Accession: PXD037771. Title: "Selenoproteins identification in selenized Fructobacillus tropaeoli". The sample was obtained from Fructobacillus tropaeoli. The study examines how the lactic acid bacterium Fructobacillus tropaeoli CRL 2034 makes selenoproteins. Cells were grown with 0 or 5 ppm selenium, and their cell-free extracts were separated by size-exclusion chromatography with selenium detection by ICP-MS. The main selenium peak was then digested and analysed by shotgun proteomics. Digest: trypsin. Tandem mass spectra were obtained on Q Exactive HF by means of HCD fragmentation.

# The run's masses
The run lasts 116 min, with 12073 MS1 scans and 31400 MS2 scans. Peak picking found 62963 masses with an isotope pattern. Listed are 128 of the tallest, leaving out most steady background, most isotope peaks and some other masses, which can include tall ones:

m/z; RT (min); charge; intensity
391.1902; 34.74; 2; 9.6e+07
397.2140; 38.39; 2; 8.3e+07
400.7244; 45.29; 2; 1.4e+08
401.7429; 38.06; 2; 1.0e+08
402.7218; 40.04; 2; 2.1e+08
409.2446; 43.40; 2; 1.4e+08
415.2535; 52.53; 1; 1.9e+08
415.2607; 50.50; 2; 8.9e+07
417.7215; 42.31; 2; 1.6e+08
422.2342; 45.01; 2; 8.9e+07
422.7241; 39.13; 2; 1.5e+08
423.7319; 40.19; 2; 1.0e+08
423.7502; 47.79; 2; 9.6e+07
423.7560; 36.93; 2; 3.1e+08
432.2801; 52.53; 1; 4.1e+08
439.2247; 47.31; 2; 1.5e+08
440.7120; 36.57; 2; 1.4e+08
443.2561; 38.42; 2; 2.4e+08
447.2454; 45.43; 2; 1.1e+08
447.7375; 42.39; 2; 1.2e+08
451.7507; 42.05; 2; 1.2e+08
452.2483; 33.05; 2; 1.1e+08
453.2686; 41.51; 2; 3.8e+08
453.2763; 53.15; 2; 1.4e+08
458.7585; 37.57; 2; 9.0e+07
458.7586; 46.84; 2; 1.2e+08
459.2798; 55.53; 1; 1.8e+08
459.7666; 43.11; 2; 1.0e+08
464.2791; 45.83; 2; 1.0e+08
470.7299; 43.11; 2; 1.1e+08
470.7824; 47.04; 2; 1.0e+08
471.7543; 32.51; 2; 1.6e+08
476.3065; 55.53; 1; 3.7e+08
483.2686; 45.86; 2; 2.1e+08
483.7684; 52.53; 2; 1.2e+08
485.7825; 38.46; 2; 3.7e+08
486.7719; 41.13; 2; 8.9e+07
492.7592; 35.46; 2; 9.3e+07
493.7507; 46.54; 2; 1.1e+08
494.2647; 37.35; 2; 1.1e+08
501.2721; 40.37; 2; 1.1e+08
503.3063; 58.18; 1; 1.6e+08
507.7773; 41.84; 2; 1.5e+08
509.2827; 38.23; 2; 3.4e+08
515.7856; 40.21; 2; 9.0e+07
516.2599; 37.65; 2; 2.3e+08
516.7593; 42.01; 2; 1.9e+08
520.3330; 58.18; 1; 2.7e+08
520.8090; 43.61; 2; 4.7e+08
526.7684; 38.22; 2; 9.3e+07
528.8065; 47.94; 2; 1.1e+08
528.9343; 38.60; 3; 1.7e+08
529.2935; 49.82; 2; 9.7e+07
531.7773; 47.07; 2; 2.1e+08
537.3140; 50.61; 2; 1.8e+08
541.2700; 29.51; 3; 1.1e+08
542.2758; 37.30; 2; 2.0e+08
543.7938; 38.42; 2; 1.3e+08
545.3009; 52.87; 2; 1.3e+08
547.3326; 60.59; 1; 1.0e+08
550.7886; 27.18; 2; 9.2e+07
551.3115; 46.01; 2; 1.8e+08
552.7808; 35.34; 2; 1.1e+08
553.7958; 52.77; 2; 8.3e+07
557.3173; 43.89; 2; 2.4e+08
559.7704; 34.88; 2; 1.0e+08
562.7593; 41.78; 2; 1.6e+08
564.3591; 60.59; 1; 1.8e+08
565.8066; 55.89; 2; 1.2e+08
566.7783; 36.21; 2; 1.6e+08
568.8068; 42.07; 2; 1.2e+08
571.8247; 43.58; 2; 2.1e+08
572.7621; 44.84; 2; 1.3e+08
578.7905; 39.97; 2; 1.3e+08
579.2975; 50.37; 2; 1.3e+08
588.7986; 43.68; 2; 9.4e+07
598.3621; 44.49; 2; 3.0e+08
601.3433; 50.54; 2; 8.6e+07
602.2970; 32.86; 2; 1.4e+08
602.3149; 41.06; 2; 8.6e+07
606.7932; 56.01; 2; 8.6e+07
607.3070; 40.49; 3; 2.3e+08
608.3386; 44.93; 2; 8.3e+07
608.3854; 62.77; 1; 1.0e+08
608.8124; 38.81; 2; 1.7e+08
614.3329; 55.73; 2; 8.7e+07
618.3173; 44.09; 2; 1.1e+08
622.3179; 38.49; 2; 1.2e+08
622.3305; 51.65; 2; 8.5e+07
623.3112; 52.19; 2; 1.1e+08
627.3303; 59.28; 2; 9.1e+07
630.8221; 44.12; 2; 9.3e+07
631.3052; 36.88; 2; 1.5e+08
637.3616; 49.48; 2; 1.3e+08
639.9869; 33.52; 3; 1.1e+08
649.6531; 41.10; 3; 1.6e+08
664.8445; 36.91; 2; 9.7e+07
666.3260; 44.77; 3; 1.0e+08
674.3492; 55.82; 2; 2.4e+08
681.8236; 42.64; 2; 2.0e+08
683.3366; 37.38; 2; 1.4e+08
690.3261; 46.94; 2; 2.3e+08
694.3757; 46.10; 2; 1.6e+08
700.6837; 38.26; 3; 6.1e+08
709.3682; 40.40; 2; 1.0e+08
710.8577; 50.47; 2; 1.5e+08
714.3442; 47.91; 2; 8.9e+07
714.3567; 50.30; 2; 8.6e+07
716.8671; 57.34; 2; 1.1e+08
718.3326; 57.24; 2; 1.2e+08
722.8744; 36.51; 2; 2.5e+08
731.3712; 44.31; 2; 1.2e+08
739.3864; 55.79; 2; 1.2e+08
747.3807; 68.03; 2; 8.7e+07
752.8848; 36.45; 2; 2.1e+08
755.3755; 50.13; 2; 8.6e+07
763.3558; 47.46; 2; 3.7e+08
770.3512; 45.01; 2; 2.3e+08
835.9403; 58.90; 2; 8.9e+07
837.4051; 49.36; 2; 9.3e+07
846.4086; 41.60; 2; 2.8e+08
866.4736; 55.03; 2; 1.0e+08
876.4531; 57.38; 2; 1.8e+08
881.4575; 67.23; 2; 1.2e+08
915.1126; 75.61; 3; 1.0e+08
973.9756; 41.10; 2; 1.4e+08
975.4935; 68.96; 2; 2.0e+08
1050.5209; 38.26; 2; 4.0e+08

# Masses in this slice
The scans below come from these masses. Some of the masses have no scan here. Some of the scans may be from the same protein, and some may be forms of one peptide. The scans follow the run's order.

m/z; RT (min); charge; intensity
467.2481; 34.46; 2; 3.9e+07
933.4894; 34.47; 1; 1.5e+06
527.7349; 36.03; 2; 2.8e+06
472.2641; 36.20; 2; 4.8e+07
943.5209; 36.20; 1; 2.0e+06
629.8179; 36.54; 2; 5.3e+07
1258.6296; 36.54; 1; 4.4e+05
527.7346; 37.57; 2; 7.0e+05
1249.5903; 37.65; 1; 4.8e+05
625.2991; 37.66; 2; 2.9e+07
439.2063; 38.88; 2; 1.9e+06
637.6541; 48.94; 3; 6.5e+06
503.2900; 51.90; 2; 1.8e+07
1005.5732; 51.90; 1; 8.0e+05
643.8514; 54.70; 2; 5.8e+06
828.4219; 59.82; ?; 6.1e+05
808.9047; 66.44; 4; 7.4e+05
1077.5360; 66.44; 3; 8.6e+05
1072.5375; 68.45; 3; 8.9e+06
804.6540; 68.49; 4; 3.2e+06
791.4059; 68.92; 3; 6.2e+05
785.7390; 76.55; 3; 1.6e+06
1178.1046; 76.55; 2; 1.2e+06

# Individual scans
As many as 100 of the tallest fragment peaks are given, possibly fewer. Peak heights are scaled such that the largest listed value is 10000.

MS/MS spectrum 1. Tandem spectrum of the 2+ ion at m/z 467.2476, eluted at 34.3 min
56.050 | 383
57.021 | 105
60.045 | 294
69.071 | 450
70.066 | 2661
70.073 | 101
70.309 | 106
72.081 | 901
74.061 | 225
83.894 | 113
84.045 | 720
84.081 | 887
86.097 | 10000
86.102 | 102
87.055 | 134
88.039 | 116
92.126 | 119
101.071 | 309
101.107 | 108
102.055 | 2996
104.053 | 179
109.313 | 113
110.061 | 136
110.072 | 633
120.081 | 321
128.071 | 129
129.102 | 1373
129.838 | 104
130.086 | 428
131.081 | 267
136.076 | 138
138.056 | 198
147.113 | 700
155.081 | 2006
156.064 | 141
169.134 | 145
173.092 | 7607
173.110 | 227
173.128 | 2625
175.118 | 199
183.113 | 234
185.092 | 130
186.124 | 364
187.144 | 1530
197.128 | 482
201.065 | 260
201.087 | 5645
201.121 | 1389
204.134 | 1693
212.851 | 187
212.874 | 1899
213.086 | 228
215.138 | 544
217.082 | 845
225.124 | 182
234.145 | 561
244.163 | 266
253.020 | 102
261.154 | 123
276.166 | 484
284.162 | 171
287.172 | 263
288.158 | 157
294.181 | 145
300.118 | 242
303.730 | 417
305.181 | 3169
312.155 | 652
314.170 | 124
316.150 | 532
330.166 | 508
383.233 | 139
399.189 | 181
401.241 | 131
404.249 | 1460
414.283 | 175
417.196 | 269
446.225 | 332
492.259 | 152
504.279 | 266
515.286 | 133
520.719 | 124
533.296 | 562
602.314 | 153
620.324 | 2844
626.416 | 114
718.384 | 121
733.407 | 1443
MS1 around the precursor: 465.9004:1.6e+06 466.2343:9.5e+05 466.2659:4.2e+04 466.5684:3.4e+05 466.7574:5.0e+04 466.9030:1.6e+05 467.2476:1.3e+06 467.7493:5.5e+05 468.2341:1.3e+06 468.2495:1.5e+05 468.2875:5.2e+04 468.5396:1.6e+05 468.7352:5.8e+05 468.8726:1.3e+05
Top candidate: AEISEVTGK (prob. 0.99)
Fragment annotation:
  86.10 Imm-L/I
  173.09 a2
  201.09 b2
  305.18 y3
  102.06 Imm-E
  620.32 y6
  173.13 int(IS-CO)
  204.13 y2
  404.25 y4
  733.41 y7
  201.12 int(IS)
  129.10 y1-H2O
  72.08 Imm-V
  84.08 Imm-K-NH3
  217.08 int(SE)
  84.05 Imm-E-H2O
  147.11 y1
  312.16 int(EIS-H2O)
  533.30 y5
  316.15 int(SEV)
  330.17 int(EIS)
  130.09 y1-NH3
  186.12 y2-H2O
  60.05 Imm-S
  417.20 int(SEVT)
  287.17 y3-H2O
  183.11 int(IS-H2O)
  74.06 Imm-T
  288.16 y3-NH3
  602.31 y6-H2O
  515.29 y5-H2O
  314.17 b3
  101.11 Imm-K

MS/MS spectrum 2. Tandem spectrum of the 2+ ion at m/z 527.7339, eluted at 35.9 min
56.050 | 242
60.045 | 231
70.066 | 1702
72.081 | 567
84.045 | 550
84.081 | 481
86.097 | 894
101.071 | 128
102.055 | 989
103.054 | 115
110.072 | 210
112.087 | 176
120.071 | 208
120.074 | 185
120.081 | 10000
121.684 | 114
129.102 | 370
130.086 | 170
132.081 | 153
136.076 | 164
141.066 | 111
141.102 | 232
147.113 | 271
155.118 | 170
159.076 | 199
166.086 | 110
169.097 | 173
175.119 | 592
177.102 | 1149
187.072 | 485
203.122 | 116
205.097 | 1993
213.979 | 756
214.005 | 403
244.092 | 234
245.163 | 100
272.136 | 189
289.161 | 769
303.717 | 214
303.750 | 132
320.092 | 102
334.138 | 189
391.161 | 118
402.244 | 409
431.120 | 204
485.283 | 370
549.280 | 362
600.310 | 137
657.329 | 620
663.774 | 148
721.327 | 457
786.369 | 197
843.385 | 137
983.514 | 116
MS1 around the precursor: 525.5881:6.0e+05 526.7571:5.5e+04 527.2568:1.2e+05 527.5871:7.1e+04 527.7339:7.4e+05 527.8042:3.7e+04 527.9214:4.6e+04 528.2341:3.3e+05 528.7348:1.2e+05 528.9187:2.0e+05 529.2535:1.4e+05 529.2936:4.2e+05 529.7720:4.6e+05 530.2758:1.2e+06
Top candidate: FGEGDM[Oxidation]INR (prob. 0.99)
Fragment annotation:
  120.08 Imm-F
  205.10 b2
  177.10 a2
  102.06 Imm-E
  86.10 Imm-L/I
  289.16 y2
  657.33 y6-CH4SO
  175.12 y1
  84.05 Imm-E-H2O
  187.07 int(GE)
  721.33 y6
  402.24 y3
  485.28 y4-CH4SO
  549.28 y4
  244.09 int(GEG)
  159.08 int(GE-CO)
  786.37 y7-CH4SO
  272.14 y2-NH3
  334.14 b3
  112.09 Imm-R-NH3
  600.31 y5-CH4SO
  391.16 b4
  320.09 int(GDM[Oxidation])

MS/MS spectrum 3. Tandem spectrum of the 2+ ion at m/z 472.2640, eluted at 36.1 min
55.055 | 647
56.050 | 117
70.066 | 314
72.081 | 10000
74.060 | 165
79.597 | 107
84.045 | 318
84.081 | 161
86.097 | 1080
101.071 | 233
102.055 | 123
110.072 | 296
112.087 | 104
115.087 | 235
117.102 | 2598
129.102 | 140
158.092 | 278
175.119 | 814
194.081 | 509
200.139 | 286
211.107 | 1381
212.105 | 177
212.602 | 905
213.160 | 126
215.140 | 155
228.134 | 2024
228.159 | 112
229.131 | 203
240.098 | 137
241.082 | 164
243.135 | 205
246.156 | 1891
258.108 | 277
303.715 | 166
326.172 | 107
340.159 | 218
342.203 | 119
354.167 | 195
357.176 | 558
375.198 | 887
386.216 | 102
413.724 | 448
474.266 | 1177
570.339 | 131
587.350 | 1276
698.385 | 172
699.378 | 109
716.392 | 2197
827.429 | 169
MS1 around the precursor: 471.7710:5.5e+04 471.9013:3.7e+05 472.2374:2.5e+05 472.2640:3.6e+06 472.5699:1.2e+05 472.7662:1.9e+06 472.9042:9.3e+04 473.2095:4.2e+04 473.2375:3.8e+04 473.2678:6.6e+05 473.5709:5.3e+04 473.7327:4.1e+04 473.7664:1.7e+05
Top candidate: VQEIVEAR (prob. 0.99)
Fragment annotation:
  72.08 Imm-V
  716.39 y6
  228.13 b2
  246.16 y2
  211.11 b2-NH3
  587.35 y5
  474.27 y4
  86.10 Imm-L/I
  375.20 y3
  175.12 y1
  357.18 b3
  413.72 y7-H2O^2+
  84.05 Imm-E-H2O
  200.14 a2
  158.09 y1-NH3
  258.11 int(QE)
  101.07 Imm-Q
  243.14 int(EI)
  229.13 y2-NH3
  827.43 y7-NH3
  215.14 int(EI-CO)
  240.10 int(QE-H2O)
  213.16 int(IV)
  102.06 Imm-E
  342.20 int(EIV)
  112.09 Imm-R-NH3

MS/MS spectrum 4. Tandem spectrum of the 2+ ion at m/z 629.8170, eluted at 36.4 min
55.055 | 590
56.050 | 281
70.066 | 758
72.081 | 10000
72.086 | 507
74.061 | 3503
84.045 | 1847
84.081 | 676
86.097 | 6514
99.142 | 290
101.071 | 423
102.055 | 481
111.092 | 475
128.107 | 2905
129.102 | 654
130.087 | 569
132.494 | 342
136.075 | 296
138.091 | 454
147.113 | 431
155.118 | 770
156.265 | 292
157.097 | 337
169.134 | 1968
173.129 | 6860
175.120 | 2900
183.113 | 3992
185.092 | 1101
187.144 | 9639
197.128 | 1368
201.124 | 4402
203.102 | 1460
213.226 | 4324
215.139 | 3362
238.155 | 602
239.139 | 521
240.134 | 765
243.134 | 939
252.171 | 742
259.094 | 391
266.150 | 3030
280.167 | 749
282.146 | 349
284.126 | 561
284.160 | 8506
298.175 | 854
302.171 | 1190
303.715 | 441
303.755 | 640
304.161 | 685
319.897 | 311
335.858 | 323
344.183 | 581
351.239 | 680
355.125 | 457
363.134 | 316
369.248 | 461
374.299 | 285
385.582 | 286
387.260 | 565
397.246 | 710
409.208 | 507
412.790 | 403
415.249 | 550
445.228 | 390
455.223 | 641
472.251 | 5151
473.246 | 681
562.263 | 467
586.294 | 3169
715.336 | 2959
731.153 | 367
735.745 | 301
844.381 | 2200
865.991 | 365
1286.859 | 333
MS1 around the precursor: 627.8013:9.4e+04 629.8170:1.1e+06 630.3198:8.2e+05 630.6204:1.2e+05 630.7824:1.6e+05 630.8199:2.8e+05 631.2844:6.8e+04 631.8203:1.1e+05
Top candidate: VTTIEENPAER (prob. 0.99)
Fragment annotation:
  72.08 Imm-V
  187.14 int(TI-CO)
  284.16 b3-H2O
  173.13 a2
  86.10 Imm-L/I
  472.25 y4
  201.12 b2
  183.11 b2-H2O
  74.06 Imm-T
  215.14 int(TI)
  586.29 y5
  715.34 y6
  175.12 y1
  844.38 y7
  84.05 Imm-E-H2O
  203.10 int(TT)
  197.13 int(TI-H2O)
  302.17 b3
  185.09 int(TT-H2O)
  243.13 int(IE)
  70.07 Imm-P
  397.25 b4-H2O
  304.16 y2
  455.22 y4-NH3
  344.18 int(TIE)
  387.26 a4
  415.25 b4
  102.06 Imm-E
  259.09 int(EE)
  445.23 int(TTIE)

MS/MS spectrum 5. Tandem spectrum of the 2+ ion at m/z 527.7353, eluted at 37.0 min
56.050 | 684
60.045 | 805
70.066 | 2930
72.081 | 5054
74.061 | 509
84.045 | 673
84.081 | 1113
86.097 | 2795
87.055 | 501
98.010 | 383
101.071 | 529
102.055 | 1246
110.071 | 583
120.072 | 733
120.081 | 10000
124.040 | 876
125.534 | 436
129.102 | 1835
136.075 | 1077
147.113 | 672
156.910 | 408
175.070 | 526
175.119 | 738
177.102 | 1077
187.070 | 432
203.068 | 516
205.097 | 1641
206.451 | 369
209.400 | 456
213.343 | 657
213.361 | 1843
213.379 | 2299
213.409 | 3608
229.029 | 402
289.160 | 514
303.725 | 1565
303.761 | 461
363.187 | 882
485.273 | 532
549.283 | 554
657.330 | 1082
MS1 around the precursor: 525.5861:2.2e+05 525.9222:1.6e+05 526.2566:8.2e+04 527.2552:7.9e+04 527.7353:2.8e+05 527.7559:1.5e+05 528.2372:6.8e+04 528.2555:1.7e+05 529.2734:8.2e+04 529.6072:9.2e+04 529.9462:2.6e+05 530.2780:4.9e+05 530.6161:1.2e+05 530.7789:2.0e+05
Same precursor as scan 2. The peaks in common include scan 2's b2, y1, y2 and y4.
Top candidate: FGEGDM[Oxidation]INR (prob. 0.98)
Fragment annotation:
  120.08 Imm-F
  86.10 Imm-L/I
  205.10 b2
  102.06 Imm-E
  657.33 y6-CH4SO
  177.10 a2
  175.12 y1
  84.05 Imm-E-H2O
  549.28 y4
  289.16 y2
  87.06 Imm-N

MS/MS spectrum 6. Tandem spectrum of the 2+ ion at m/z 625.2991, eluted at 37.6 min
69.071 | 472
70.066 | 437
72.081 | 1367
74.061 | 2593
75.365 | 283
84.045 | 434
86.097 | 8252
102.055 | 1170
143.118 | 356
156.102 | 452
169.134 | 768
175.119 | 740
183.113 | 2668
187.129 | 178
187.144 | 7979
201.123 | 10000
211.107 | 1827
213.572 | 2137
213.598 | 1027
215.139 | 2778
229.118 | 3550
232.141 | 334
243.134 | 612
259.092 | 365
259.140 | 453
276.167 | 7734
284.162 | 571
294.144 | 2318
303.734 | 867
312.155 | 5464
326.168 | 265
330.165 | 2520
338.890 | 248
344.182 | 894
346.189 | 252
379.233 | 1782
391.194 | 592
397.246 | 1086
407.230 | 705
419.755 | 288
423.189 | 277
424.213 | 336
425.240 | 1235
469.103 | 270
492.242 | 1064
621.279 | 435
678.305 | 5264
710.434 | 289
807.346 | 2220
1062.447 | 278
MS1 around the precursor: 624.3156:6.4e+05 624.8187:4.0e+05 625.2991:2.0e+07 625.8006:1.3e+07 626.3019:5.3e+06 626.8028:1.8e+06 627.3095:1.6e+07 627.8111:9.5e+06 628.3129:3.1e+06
Top candidate: EVTIEGETDTR (prob. 0.99)
Fragment annotation:
  201.12 a2
  86.10 Imm-L/I
  187.14 int(TI-CO)
  276.17 y2
  312.16 b3-H2O
  678.31 y6
  229.12 b2
  215.14 int(TI)
  74.06 Imm-T
  330.17 b3
  807.35 y7
  211.11 b2-H2O
  72.08 Imm-V
  425.24 b4-H2O
  102.06 a1
  492.24 y4
  344.18 int(TIE)
  175.12 y1
  243.13 int(IE)
  391.19 y3
  259.14 y2-NH3
  621.28 y5
  84.05 Imm-E-H2O

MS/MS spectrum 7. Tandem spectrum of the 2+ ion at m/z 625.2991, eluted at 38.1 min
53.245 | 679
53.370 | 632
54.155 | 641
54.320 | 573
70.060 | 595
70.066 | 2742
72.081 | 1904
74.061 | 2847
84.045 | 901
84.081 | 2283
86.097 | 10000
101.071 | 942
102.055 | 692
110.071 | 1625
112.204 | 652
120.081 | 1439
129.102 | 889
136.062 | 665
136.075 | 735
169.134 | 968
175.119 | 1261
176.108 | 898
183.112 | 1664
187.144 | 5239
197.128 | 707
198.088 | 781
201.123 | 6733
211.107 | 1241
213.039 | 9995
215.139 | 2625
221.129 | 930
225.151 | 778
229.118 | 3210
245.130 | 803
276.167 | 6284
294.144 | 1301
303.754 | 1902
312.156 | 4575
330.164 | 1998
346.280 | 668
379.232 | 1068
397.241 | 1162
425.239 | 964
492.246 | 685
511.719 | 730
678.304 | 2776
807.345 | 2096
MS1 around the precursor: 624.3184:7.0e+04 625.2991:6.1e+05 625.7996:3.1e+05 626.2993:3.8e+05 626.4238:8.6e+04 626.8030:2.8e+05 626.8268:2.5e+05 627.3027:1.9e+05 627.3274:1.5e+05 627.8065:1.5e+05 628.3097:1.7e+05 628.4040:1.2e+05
The same precursor as scan 6 and at about the same time. Shared peaks include scan 6's b2, b3, y1, y2, y4, y6 and y7.
Top candidate: EVTIEGETDTR (prob. 0.99)
Fragment annotation:
  86.10 Imm-L/I
  201.12 a2
  276.17 y2
  187.14 int(TI-CO)
  312.16 b3-H2O
  229.12 b2
  74.06 Imm-T
  678.30 y6
  215.14 int(TI)
  807.35 y7
  330.16 b3
  72.08 Imm-V
  175.12 y1
  211.11 b2-H2O
  425.24 b4-H2O
  84.05 Imm-E-H2O
  197.13 int(TI-H2O)
  102.06 a1
  492.25 y4

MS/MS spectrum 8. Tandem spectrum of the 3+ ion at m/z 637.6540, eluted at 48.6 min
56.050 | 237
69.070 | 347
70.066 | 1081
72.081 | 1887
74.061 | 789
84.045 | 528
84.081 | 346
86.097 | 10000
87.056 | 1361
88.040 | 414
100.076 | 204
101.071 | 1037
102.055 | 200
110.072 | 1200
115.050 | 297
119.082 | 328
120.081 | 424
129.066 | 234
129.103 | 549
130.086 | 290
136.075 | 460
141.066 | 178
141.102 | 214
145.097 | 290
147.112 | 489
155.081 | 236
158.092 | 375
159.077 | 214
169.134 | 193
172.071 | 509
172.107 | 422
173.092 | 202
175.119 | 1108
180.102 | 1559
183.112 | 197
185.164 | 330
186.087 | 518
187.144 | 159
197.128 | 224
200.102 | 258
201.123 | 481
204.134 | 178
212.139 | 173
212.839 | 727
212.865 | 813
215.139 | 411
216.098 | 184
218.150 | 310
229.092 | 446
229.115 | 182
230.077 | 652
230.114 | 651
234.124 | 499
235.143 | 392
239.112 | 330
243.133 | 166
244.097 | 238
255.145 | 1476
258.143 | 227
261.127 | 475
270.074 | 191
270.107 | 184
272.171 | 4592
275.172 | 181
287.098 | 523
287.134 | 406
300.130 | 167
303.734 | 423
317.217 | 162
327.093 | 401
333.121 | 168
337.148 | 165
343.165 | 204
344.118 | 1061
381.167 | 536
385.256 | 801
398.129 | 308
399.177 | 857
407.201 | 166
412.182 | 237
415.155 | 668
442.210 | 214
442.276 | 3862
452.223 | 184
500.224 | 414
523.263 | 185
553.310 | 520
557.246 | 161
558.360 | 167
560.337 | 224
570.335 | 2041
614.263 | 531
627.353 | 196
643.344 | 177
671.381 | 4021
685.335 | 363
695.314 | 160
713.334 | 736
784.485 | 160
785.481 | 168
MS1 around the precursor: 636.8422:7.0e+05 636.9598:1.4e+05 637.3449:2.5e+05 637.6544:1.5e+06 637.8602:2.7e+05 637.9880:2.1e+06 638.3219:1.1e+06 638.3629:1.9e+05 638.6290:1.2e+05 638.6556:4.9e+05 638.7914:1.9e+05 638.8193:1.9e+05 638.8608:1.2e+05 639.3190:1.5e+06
Top candidate: NFHTGGVAGGNDITQGLPR (prob. 0.99)
Fragment annotation:
  86.10 Imm-L/I
  272.17 y2
  671.38 y6
  442.28 y4
  570.34 y5
  72.08 Imm-V
  255.15 y2-NH3
  87.06 a1
  110.07 Imm-H
  175.12 y1
  70.07 Imm-P
  344.12 int(GGND)
  101.07 Imm-Q
  399.18 b3
  385.26 y3
  74.06 Imm-T
  713.33 b7
  230.08 int(ND)
  230.11 int(TQ)
  381.17 b3-H2O
  614.26 b6
  84.05 Imm-Q-NH3
  287.10 int(GND)
  553.31 y5-NH3
  186.09 int(QG)
  172.07 int(GN)
  234.12 a2
  229.09 int(GGN)
  120.08 Imm-F
  88.04 Imm-D
  500.22 b4
  215.14 int(IT)
  287.13 int(TQG)
  158.09 y1-NH3
  239.11 int(HT)
  115.05 int(GG)
  129.07 int(AG)
  197.13 int(IT-H2O)
  159.08 int(TG)
  216.10 int(TGG)
  141.07 int(TG-H2O)
  300.13 int(AGGN)
  557.25 b5
  187.14 int(IT-CO)

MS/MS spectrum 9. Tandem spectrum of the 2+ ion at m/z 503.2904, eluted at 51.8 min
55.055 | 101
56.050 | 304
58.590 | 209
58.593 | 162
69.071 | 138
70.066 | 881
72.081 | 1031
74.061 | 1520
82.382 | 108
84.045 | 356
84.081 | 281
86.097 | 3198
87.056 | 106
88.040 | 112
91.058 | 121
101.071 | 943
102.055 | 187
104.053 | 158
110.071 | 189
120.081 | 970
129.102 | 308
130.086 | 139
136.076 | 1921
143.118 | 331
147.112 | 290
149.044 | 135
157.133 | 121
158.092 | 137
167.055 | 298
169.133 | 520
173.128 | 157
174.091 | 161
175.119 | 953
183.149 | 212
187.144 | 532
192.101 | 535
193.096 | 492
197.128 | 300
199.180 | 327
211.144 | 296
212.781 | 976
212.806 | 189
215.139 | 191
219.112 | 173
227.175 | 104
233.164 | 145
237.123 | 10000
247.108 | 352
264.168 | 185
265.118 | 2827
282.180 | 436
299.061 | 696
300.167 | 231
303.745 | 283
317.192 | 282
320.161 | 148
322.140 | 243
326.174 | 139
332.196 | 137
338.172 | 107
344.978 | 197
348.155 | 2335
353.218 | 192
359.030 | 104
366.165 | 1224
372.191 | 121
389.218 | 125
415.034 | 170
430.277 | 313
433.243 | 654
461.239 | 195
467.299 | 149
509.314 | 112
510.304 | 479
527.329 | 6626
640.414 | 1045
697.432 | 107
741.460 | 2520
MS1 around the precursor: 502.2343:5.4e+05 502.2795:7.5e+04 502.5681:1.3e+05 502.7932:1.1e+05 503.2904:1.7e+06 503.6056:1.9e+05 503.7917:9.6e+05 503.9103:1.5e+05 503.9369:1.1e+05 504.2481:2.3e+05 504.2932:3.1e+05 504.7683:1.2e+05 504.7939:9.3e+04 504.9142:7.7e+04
Top candidate: TYTLPLAAR (prob. 0.99)
Fragment annotation:
  237.12 a2
  527.33 y5
  86.10 Imm-L/I
  265.12 b2
  741.46 y7
  348.16 b3-H2O
  136.08 Imm-Y
  74.06 a1
  366.17 b3
  640.41 y6
  175.12 y1
  70.07 Imm-P
  187.14 int(TL-CO)
  510.30 y5-NH3
  282.18 int(PLA)
  247.11 b2-H2O
  430.28 y4
  197.13 int(TL-H2O)
  211.14 int(LP)
  317.19 y3
  300.17 y3-NH3
  183.15 int(LP-CO)
  461.24 b4-H2O
  353.22 int(PLAA)
  215.14 int(TL)
  264.17 y5^2+
  158.09 y1-NH3
  338.17 a3

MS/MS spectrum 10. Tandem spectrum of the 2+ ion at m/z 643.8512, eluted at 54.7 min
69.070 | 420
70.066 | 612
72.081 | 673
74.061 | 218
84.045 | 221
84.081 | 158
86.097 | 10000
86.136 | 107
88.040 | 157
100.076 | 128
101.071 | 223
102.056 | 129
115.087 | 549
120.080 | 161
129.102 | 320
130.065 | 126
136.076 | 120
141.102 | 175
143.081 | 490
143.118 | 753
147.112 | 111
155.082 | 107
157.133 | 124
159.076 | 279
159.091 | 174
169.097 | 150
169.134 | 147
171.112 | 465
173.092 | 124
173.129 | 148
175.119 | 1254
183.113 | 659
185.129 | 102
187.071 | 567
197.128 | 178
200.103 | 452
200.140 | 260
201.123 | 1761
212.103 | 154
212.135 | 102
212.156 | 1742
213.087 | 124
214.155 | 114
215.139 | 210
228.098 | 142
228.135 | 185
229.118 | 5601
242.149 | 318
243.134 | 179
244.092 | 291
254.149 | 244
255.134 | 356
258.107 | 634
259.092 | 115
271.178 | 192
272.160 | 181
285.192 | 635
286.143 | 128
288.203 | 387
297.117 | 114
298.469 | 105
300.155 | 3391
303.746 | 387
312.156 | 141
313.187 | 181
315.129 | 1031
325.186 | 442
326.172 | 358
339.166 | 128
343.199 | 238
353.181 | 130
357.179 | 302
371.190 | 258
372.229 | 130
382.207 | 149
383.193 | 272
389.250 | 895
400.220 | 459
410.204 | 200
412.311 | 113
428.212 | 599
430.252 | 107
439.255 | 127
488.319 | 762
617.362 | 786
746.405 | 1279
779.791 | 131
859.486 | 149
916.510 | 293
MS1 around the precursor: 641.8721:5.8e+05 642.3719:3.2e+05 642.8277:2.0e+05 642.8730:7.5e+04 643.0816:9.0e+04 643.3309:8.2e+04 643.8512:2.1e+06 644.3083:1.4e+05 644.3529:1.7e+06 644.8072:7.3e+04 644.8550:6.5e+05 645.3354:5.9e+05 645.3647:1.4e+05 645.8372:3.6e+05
Top candidate: IDAAGIEEVTIR (prob. 0.99)
Fragment annotation:
  86.10 Imm-L/I
  229.12 b2
  300.16 b3
  201.12 a2
  746.41 y6
  175.12 y1
  315.13 int(DAAG)
  389.25 y3
  617.36 y5
  488.32 y4
  143.12 int(GI-CO)
  72.08 Imm-V
  258.11 int(DAA)
  428.21 b5
  187.07 int(DA)
  115.09 int(AA-CO)
  143.08 int(AA)
  171.11 int(GI)
  400.22 a5
  200.10 int(AAG)
  288.20 y2
  242.15 int(AGI)
  916.51 y8
  159.08 int(DA-CO)
  371.19 b4
  343.20 a4
  84.05 Imm-E-H2O
  74.06 Imm-T
  215.14 int(TI)
  410.20 b5-H2O
  271.18 y2-NH3
  272.16 a3
  313.19 int(AAGI)
  243.13 int(IE)
  197.13 int(TI-H2O)
  88.04 Imm-D
  859.49 y7
  353.18 b4-H2O
  102.06 Imm-E
  259.09 int(EE)
  430.25 y7^2+

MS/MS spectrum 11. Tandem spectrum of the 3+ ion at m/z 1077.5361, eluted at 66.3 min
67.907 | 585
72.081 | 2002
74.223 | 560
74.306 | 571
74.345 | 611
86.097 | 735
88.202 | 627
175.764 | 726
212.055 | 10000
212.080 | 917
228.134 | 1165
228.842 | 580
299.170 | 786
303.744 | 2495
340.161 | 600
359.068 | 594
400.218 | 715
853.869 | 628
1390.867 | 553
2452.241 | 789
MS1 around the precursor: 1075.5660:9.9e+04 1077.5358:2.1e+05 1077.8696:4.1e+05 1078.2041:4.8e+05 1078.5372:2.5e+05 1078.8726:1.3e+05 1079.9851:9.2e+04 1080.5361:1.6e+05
Top candidate: NLATGEEVEVGEAVGTVAAQSIGEPGTQLTM[Oxidation]R (prob. 0.35) / none of these (prob. 0.65)
Fragment annotation:
  72.08 Imm-V
  228.13 b2
  299.17 b3
  86.10 Imm-L/I
  400.22 b4

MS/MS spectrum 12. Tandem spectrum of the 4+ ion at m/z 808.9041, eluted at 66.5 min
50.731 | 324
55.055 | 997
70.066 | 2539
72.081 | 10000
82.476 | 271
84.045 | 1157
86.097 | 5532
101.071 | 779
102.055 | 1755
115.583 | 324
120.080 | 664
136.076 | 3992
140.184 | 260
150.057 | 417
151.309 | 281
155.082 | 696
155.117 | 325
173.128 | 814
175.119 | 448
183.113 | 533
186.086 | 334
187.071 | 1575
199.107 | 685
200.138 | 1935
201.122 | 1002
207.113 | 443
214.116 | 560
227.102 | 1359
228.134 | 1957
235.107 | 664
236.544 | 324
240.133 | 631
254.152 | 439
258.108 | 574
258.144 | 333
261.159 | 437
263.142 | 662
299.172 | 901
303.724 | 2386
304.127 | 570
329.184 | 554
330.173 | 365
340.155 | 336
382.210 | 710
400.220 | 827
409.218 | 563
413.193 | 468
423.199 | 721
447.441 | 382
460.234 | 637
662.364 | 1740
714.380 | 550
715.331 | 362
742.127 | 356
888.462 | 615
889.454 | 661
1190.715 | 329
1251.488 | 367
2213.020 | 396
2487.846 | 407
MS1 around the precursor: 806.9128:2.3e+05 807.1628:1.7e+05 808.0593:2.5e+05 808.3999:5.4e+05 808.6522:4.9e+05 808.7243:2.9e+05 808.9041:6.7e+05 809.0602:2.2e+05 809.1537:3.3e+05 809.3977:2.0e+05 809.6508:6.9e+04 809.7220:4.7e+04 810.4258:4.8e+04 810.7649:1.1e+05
Top candidate: NLATGEEVEVGEAVGTVAAQSIGEPGTQLTM[Oxidation]R isolated at M+2 (prob. 0.90)
Fragment annotation:
  72.08 Imm-V
  86.10 Imm-L/I
  70.07 Imm-P
  228.13 b2
  200.14 a2
  102.06 Imm-E
  187.07 int(GE)
  227.10 int(EP)
  84.05 Imm-E-H2O
  201.12 int(TV)
  299.17 b3
  400.22 b4
  173.13 int(TV-CO)
  101.07 Imm-Q
  423.20 y3
  382.21 b4-H2O
  155.08 int(PG)
  199.11 int(EP-CO)
  460.23 y8^2+
  240.13 int(VGT-H2O)
  888.46 y17^2+
  258.11 int(GEA)
  329.18 int(QSI)
  183.11 int(TV-H2O)
  175.12 y1
  715.33 b7
  258.14 int(VGT)

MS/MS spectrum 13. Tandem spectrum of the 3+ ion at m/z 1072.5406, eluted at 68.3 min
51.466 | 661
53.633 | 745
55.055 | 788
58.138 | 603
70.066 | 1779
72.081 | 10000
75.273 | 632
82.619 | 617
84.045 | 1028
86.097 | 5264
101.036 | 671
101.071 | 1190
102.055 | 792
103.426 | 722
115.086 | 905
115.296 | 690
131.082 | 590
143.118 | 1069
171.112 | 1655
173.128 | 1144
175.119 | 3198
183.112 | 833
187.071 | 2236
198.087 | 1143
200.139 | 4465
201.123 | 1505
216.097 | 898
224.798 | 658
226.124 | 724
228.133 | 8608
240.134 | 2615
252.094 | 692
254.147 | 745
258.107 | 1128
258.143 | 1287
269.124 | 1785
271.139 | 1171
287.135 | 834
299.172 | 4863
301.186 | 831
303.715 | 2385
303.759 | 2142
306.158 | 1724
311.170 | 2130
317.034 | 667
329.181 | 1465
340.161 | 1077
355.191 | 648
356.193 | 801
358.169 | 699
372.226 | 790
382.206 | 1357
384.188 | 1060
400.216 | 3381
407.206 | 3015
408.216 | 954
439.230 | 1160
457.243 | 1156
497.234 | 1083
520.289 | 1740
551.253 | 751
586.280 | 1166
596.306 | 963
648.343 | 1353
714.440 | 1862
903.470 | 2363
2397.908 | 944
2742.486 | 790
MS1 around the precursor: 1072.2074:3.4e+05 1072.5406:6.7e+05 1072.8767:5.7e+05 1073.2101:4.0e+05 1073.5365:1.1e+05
Top candidate: NLATGEEVEVGEAVGTVAAQSIGEPGTQLTMR isolated at M+1 (prob. 0.90)
Fragment annotation:
  72.08 Imm-V
  228.13 b2
  86.10 Imm-L/I
  299.17 b3
  200.14 a2
  400.22 b4
  175.12 y1
  407.21 y3
  240.13 int(VGT-H2O)
  903.47 y8
  187.07 int(GE)
  311.17 int(QSI-H2O)
  269.12 int(AQS-H2O)
  70.07 Imm-P
  520.29 y4
  306.16 y2
  171.11 int(AV)
  201.12 int(TV)
  329.18 int(QSI)
  382.21 b4-H2O
  648.34 y5
  258.14 int(VGT)
  101.07 Imm-Q
  271.14 int(AAQ)
  586.28 b6
  439.23 b5-H2O
  457.24 b5
  173.13 int(TV-CO)
  198.09 int(QS-H2O)
  258.11 int(GEA)
  143.12 int(AV-CO)
  384.19 int(PGTQ)
  84.05 Imm-E-H2O
  216.10 int(QS)
  287.14 int(AQS)
  183.11 int(TV-H2O)
  102.06 Imm-E
  358.17 int(AAQS)

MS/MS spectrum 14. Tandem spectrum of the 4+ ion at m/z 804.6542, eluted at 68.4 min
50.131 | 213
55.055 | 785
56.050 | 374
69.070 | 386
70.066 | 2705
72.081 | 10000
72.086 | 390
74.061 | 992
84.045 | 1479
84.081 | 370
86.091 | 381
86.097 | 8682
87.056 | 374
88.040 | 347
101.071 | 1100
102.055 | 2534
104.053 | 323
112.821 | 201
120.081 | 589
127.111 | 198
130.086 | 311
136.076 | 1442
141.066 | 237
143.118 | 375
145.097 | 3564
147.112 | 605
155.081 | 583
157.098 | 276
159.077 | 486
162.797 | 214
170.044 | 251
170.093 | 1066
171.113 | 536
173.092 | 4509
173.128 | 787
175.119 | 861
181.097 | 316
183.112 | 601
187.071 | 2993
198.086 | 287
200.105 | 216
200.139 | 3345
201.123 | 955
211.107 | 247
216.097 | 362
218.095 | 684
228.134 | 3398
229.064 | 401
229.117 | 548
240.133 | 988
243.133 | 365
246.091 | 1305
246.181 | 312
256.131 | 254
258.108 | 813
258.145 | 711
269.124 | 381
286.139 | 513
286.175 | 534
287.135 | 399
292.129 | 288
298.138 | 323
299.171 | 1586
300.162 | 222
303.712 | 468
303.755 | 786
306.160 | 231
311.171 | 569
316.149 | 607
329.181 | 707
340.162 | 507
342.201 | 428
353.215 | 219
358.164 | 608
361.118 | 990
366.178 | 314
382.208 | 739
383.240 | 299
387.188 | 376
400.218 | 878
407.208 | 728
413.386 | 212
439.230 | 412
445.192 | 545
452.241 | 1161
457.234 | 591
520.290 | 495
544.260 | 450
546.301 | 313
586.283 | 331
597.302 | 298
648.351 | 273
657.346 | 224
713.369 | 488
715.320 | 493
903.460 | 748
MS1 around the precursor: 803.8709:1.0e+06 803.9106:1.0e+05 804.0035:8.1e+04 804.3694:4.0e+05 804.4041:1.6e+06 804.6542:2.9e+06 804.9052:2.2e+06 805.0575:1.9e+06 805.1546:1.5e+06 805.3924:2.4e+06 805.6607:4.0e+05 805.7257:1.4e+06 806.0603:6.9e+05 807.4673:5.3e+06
Top candidate: NLATGEEVEVGEAVGTVAAQSIGEPGTQLTMR isolated at M+1 (prob. 0.90)
Fragment annotation:
  72.08 Imm-V
  86.10 Imm-L/I
  173.09 int(AT)
  145.10 int(AT-CO)
  228.13 b2
  200.14 a2
  187.07 int(GE)
  70.07 Imm-P
  102.06 Imm-E
  299.17 b3
  84.05 Imm-E-H2O
  452.24 y8^2+
  101.07 Imm-Q
  74.06 Imm-T
  240.13 int(VGT-H2O)
  201.12 int(TV)
  400.22 b4
  175.12 y1
  258.11 int(GEA)
  173.13 int(TV-CO)
  903.46 y8
  382.21 b4-H2O
  407.21 y3
  258.15 int(VGT)
  329.18 int(QSI)
  358.16 int(EEV)
  183.11 int(TV-H2O)
  457.23 b5
  155.08 int(PG)
  311.17 int(QSI-H2O)
  229.12 int(EV)
  171.11 int(AV)
  286.18 int(LAT)
  286.14 int(EVG)
  520.29 y4
  715.32 b7
  159.08 int(TG)
  439.23 b5-H2O
  287.14 int(AQS)
  269.12 int(AQS-H2O)
  387.19 int(SIGE)
  143.12 int(AV-CO)
  87.06 a1
  216.10 int(QS)
  586.28 b6
  104.05 Imm-M
  198.09 int(QS-H2O)
  157.10 int(VG)
  648.35 y5
  256.13 int(PGT)
  211.11 b2-NH3
  141.07 int(TG-H2O)
  306.16 y2
  200.11 int(AQ)

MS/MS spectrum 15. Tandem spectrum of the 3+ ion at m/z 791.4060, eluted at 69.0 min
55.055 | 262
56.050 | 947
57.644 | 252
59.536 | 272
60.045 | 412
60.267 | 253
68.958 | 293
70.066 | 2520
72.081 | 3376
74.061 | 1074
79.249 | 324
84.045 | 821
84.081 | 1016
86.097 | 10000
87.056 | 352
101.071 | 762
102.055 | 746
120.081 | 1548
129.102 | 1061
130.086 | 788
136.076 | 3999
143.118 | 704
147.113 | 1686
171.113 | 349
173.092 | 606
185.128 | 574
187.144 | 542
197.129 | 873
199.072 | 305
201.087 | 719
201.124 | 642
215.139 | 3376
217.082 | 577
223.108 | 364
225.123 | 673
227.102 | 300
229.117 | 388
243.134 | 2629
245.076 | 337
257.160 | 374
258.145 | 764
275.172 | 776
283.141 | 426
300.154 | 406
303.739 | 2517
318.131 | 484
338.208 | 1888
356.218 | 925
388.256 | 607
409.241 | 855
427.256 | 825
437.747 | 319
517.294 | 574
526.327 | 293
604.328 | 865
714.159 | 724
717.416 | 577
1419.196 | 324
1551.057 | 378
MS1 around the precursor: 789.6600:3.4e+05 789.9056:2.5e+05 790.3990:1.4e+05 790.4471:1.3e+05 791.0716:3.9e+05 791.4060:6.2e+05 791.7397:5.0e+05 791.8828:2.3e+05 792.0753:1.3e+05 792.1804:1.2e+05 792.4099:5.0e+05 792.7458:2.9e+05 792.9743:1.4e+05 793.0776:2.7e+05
Top candidate: ELLAVTDTLTAESYM[Oxidation]LSEIQK isolated at M+1 (prob. 0.99)
Fragment annotation:
  86.10 Imm-L/I
  136.08 Imm-Y
  72.08 Imm-V
  215.14 a2
  243.13 b2
  338.21 b3-H2O
  147.11 y1
  74.06 y1^2+
  129.10 y1-H2O
  84.08 Imm-K-NH3
  356.22 b3
  604.33 y5
  409.24 b4-H2O
  427.26 b4
  84.05 Imm-E-H2O
  130.09 y1-NH3
  275.17 y2
  258.15 y2-NH3
  101.07 Imm-Q
  102.06 a1
  201.09 int(AE)
  143.12 int(AV-CO)
  225.12 b2-H2O
  201.12 int(VT)
  388.26 y3
  173.09 int(TA)
  717.42 y6
  217.08 int(TD)
  185.13 int(LA)
  517.29 y4
  318.13 int(TDT)
  60.05 Imm-S
  257.16 y2-H2O
  171.11 int(AV)
  199.07 int(TD-H2O)
  526.33 b5

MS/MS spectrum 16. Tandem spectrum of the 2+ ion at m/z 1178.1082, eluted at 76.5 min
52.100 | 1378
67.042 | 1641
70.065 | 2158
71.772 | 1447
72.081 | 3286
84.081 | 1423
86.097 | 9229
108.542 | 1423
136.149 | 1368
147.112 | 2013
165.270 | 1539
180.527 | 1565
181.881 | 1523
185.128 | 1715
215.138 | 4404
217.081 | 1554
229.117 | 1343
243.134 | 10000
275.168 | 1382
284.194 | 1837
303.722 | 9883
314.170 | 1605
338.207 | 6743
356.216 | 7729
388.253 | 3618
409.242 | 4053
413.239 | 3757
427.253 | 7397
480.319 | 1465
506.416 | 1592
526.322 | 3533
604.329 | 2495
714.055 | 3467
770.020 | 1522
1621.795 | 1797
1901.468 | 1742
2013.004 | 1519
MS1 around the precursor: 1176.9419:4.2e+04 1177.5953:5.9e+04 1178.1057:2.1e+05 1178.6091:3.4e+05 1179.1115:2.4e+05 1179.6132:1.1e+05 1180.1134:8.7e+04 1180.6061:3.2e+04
Top candidate: ELLAVTDTLTAESYMLSEIQK (prob. 0.90)
Fragment annotation:
  243.13 b2
  86.10 Imm-L/I
  356.22 b3
  427.25 b4
  338.21 b3-H2O
  215.14 a2
  409.24 b4-H2O
  388.25 y3
  526.32 b5
  72.08 Imm-V
  604.33 y5
  147.11 y1
  284.19 int(LAV)
  185.13 int(LA)
  217.08 int(TD)
  84.08 Imm-K-NH3
  275.17 y2

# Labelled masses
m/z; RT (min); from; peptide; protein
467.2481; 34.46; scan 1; AEISEVTGK; rpoC
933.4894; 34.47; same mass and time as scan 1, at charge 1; AEISEVTGK; rpoC
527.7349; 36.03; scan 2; FGEGDM[Oxidation]INR; rpoC
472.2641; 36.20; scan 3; VQEIVEAR; rpoC
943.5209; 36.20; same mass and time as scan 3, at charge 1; VQEIVEAR; rpoC
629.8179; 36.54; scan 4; VTTIEENPAER; rpoC
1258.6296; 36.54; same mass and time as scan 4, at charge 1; VTTIEENPAER; rpoC
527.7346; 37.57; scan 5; FGEGDM[Oxidation]INR; rpoC
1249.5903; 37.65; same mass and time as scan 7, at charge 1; EVTIEGETDTR; rpoC
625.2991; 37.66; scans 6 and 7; EVTIEGETDTR; rpoC
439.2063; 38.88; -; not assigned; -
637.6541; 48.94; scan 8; NFHTGGVAGGNDITQGLPR; rpoC
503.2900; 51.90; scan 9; TYTLPLAAR; rpoC
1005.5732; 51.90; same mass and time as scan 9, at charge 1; TYTLPLAAR; rpoC
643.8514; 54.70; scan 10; IDAAGIEEVTIR; rpoC
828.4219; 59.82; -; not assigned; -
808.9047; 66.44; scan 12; NLATGEEVEVGEAVGTVAAQSIGEPGTQLTM[Oxidation]R isolated at M+2; rpoC
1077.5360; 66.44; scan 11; NLATGEEVEVGEAVGTVAAQSIGEPGTQLTM[Oxidation]R (only a guess); rpoC, if the peptide is right
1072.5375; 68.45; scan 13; NLATGEEVEVGEAVGTVAAQSIGEPGTQLTMR isolated at M+1; rpoC
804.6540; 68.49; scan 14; NLATGEEVEVGEAVGTVAAQSIGEPGTQLTMR isolated at M+1; rpoC
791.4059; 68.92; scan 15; ELLAVTDTLTAESYM[Oxidation]LSEIQK isolated at M+1; rpoC
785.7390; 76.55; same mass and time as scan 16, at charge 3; ELLAVTDTLTAESYMLSEIQK; rpoC
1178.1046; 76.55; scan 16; ELLAVTDTLTAESYMLSEIQK; rpoC

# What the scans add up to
- Scans 1, 2, 3, 4, 5, 6, 7, 8, 9, 10, 12, 13, 14, 15 and 16: 10 peptides of DNA-directed RNA polymerase subunit beta' (rpoC, A0A3F3H2A3). These scans cover residues 877-888, 907-965, 971-990, 993-1012, 1015-1023 and 1036-1056 of its 1217 residues. Scan 11 may belong here too.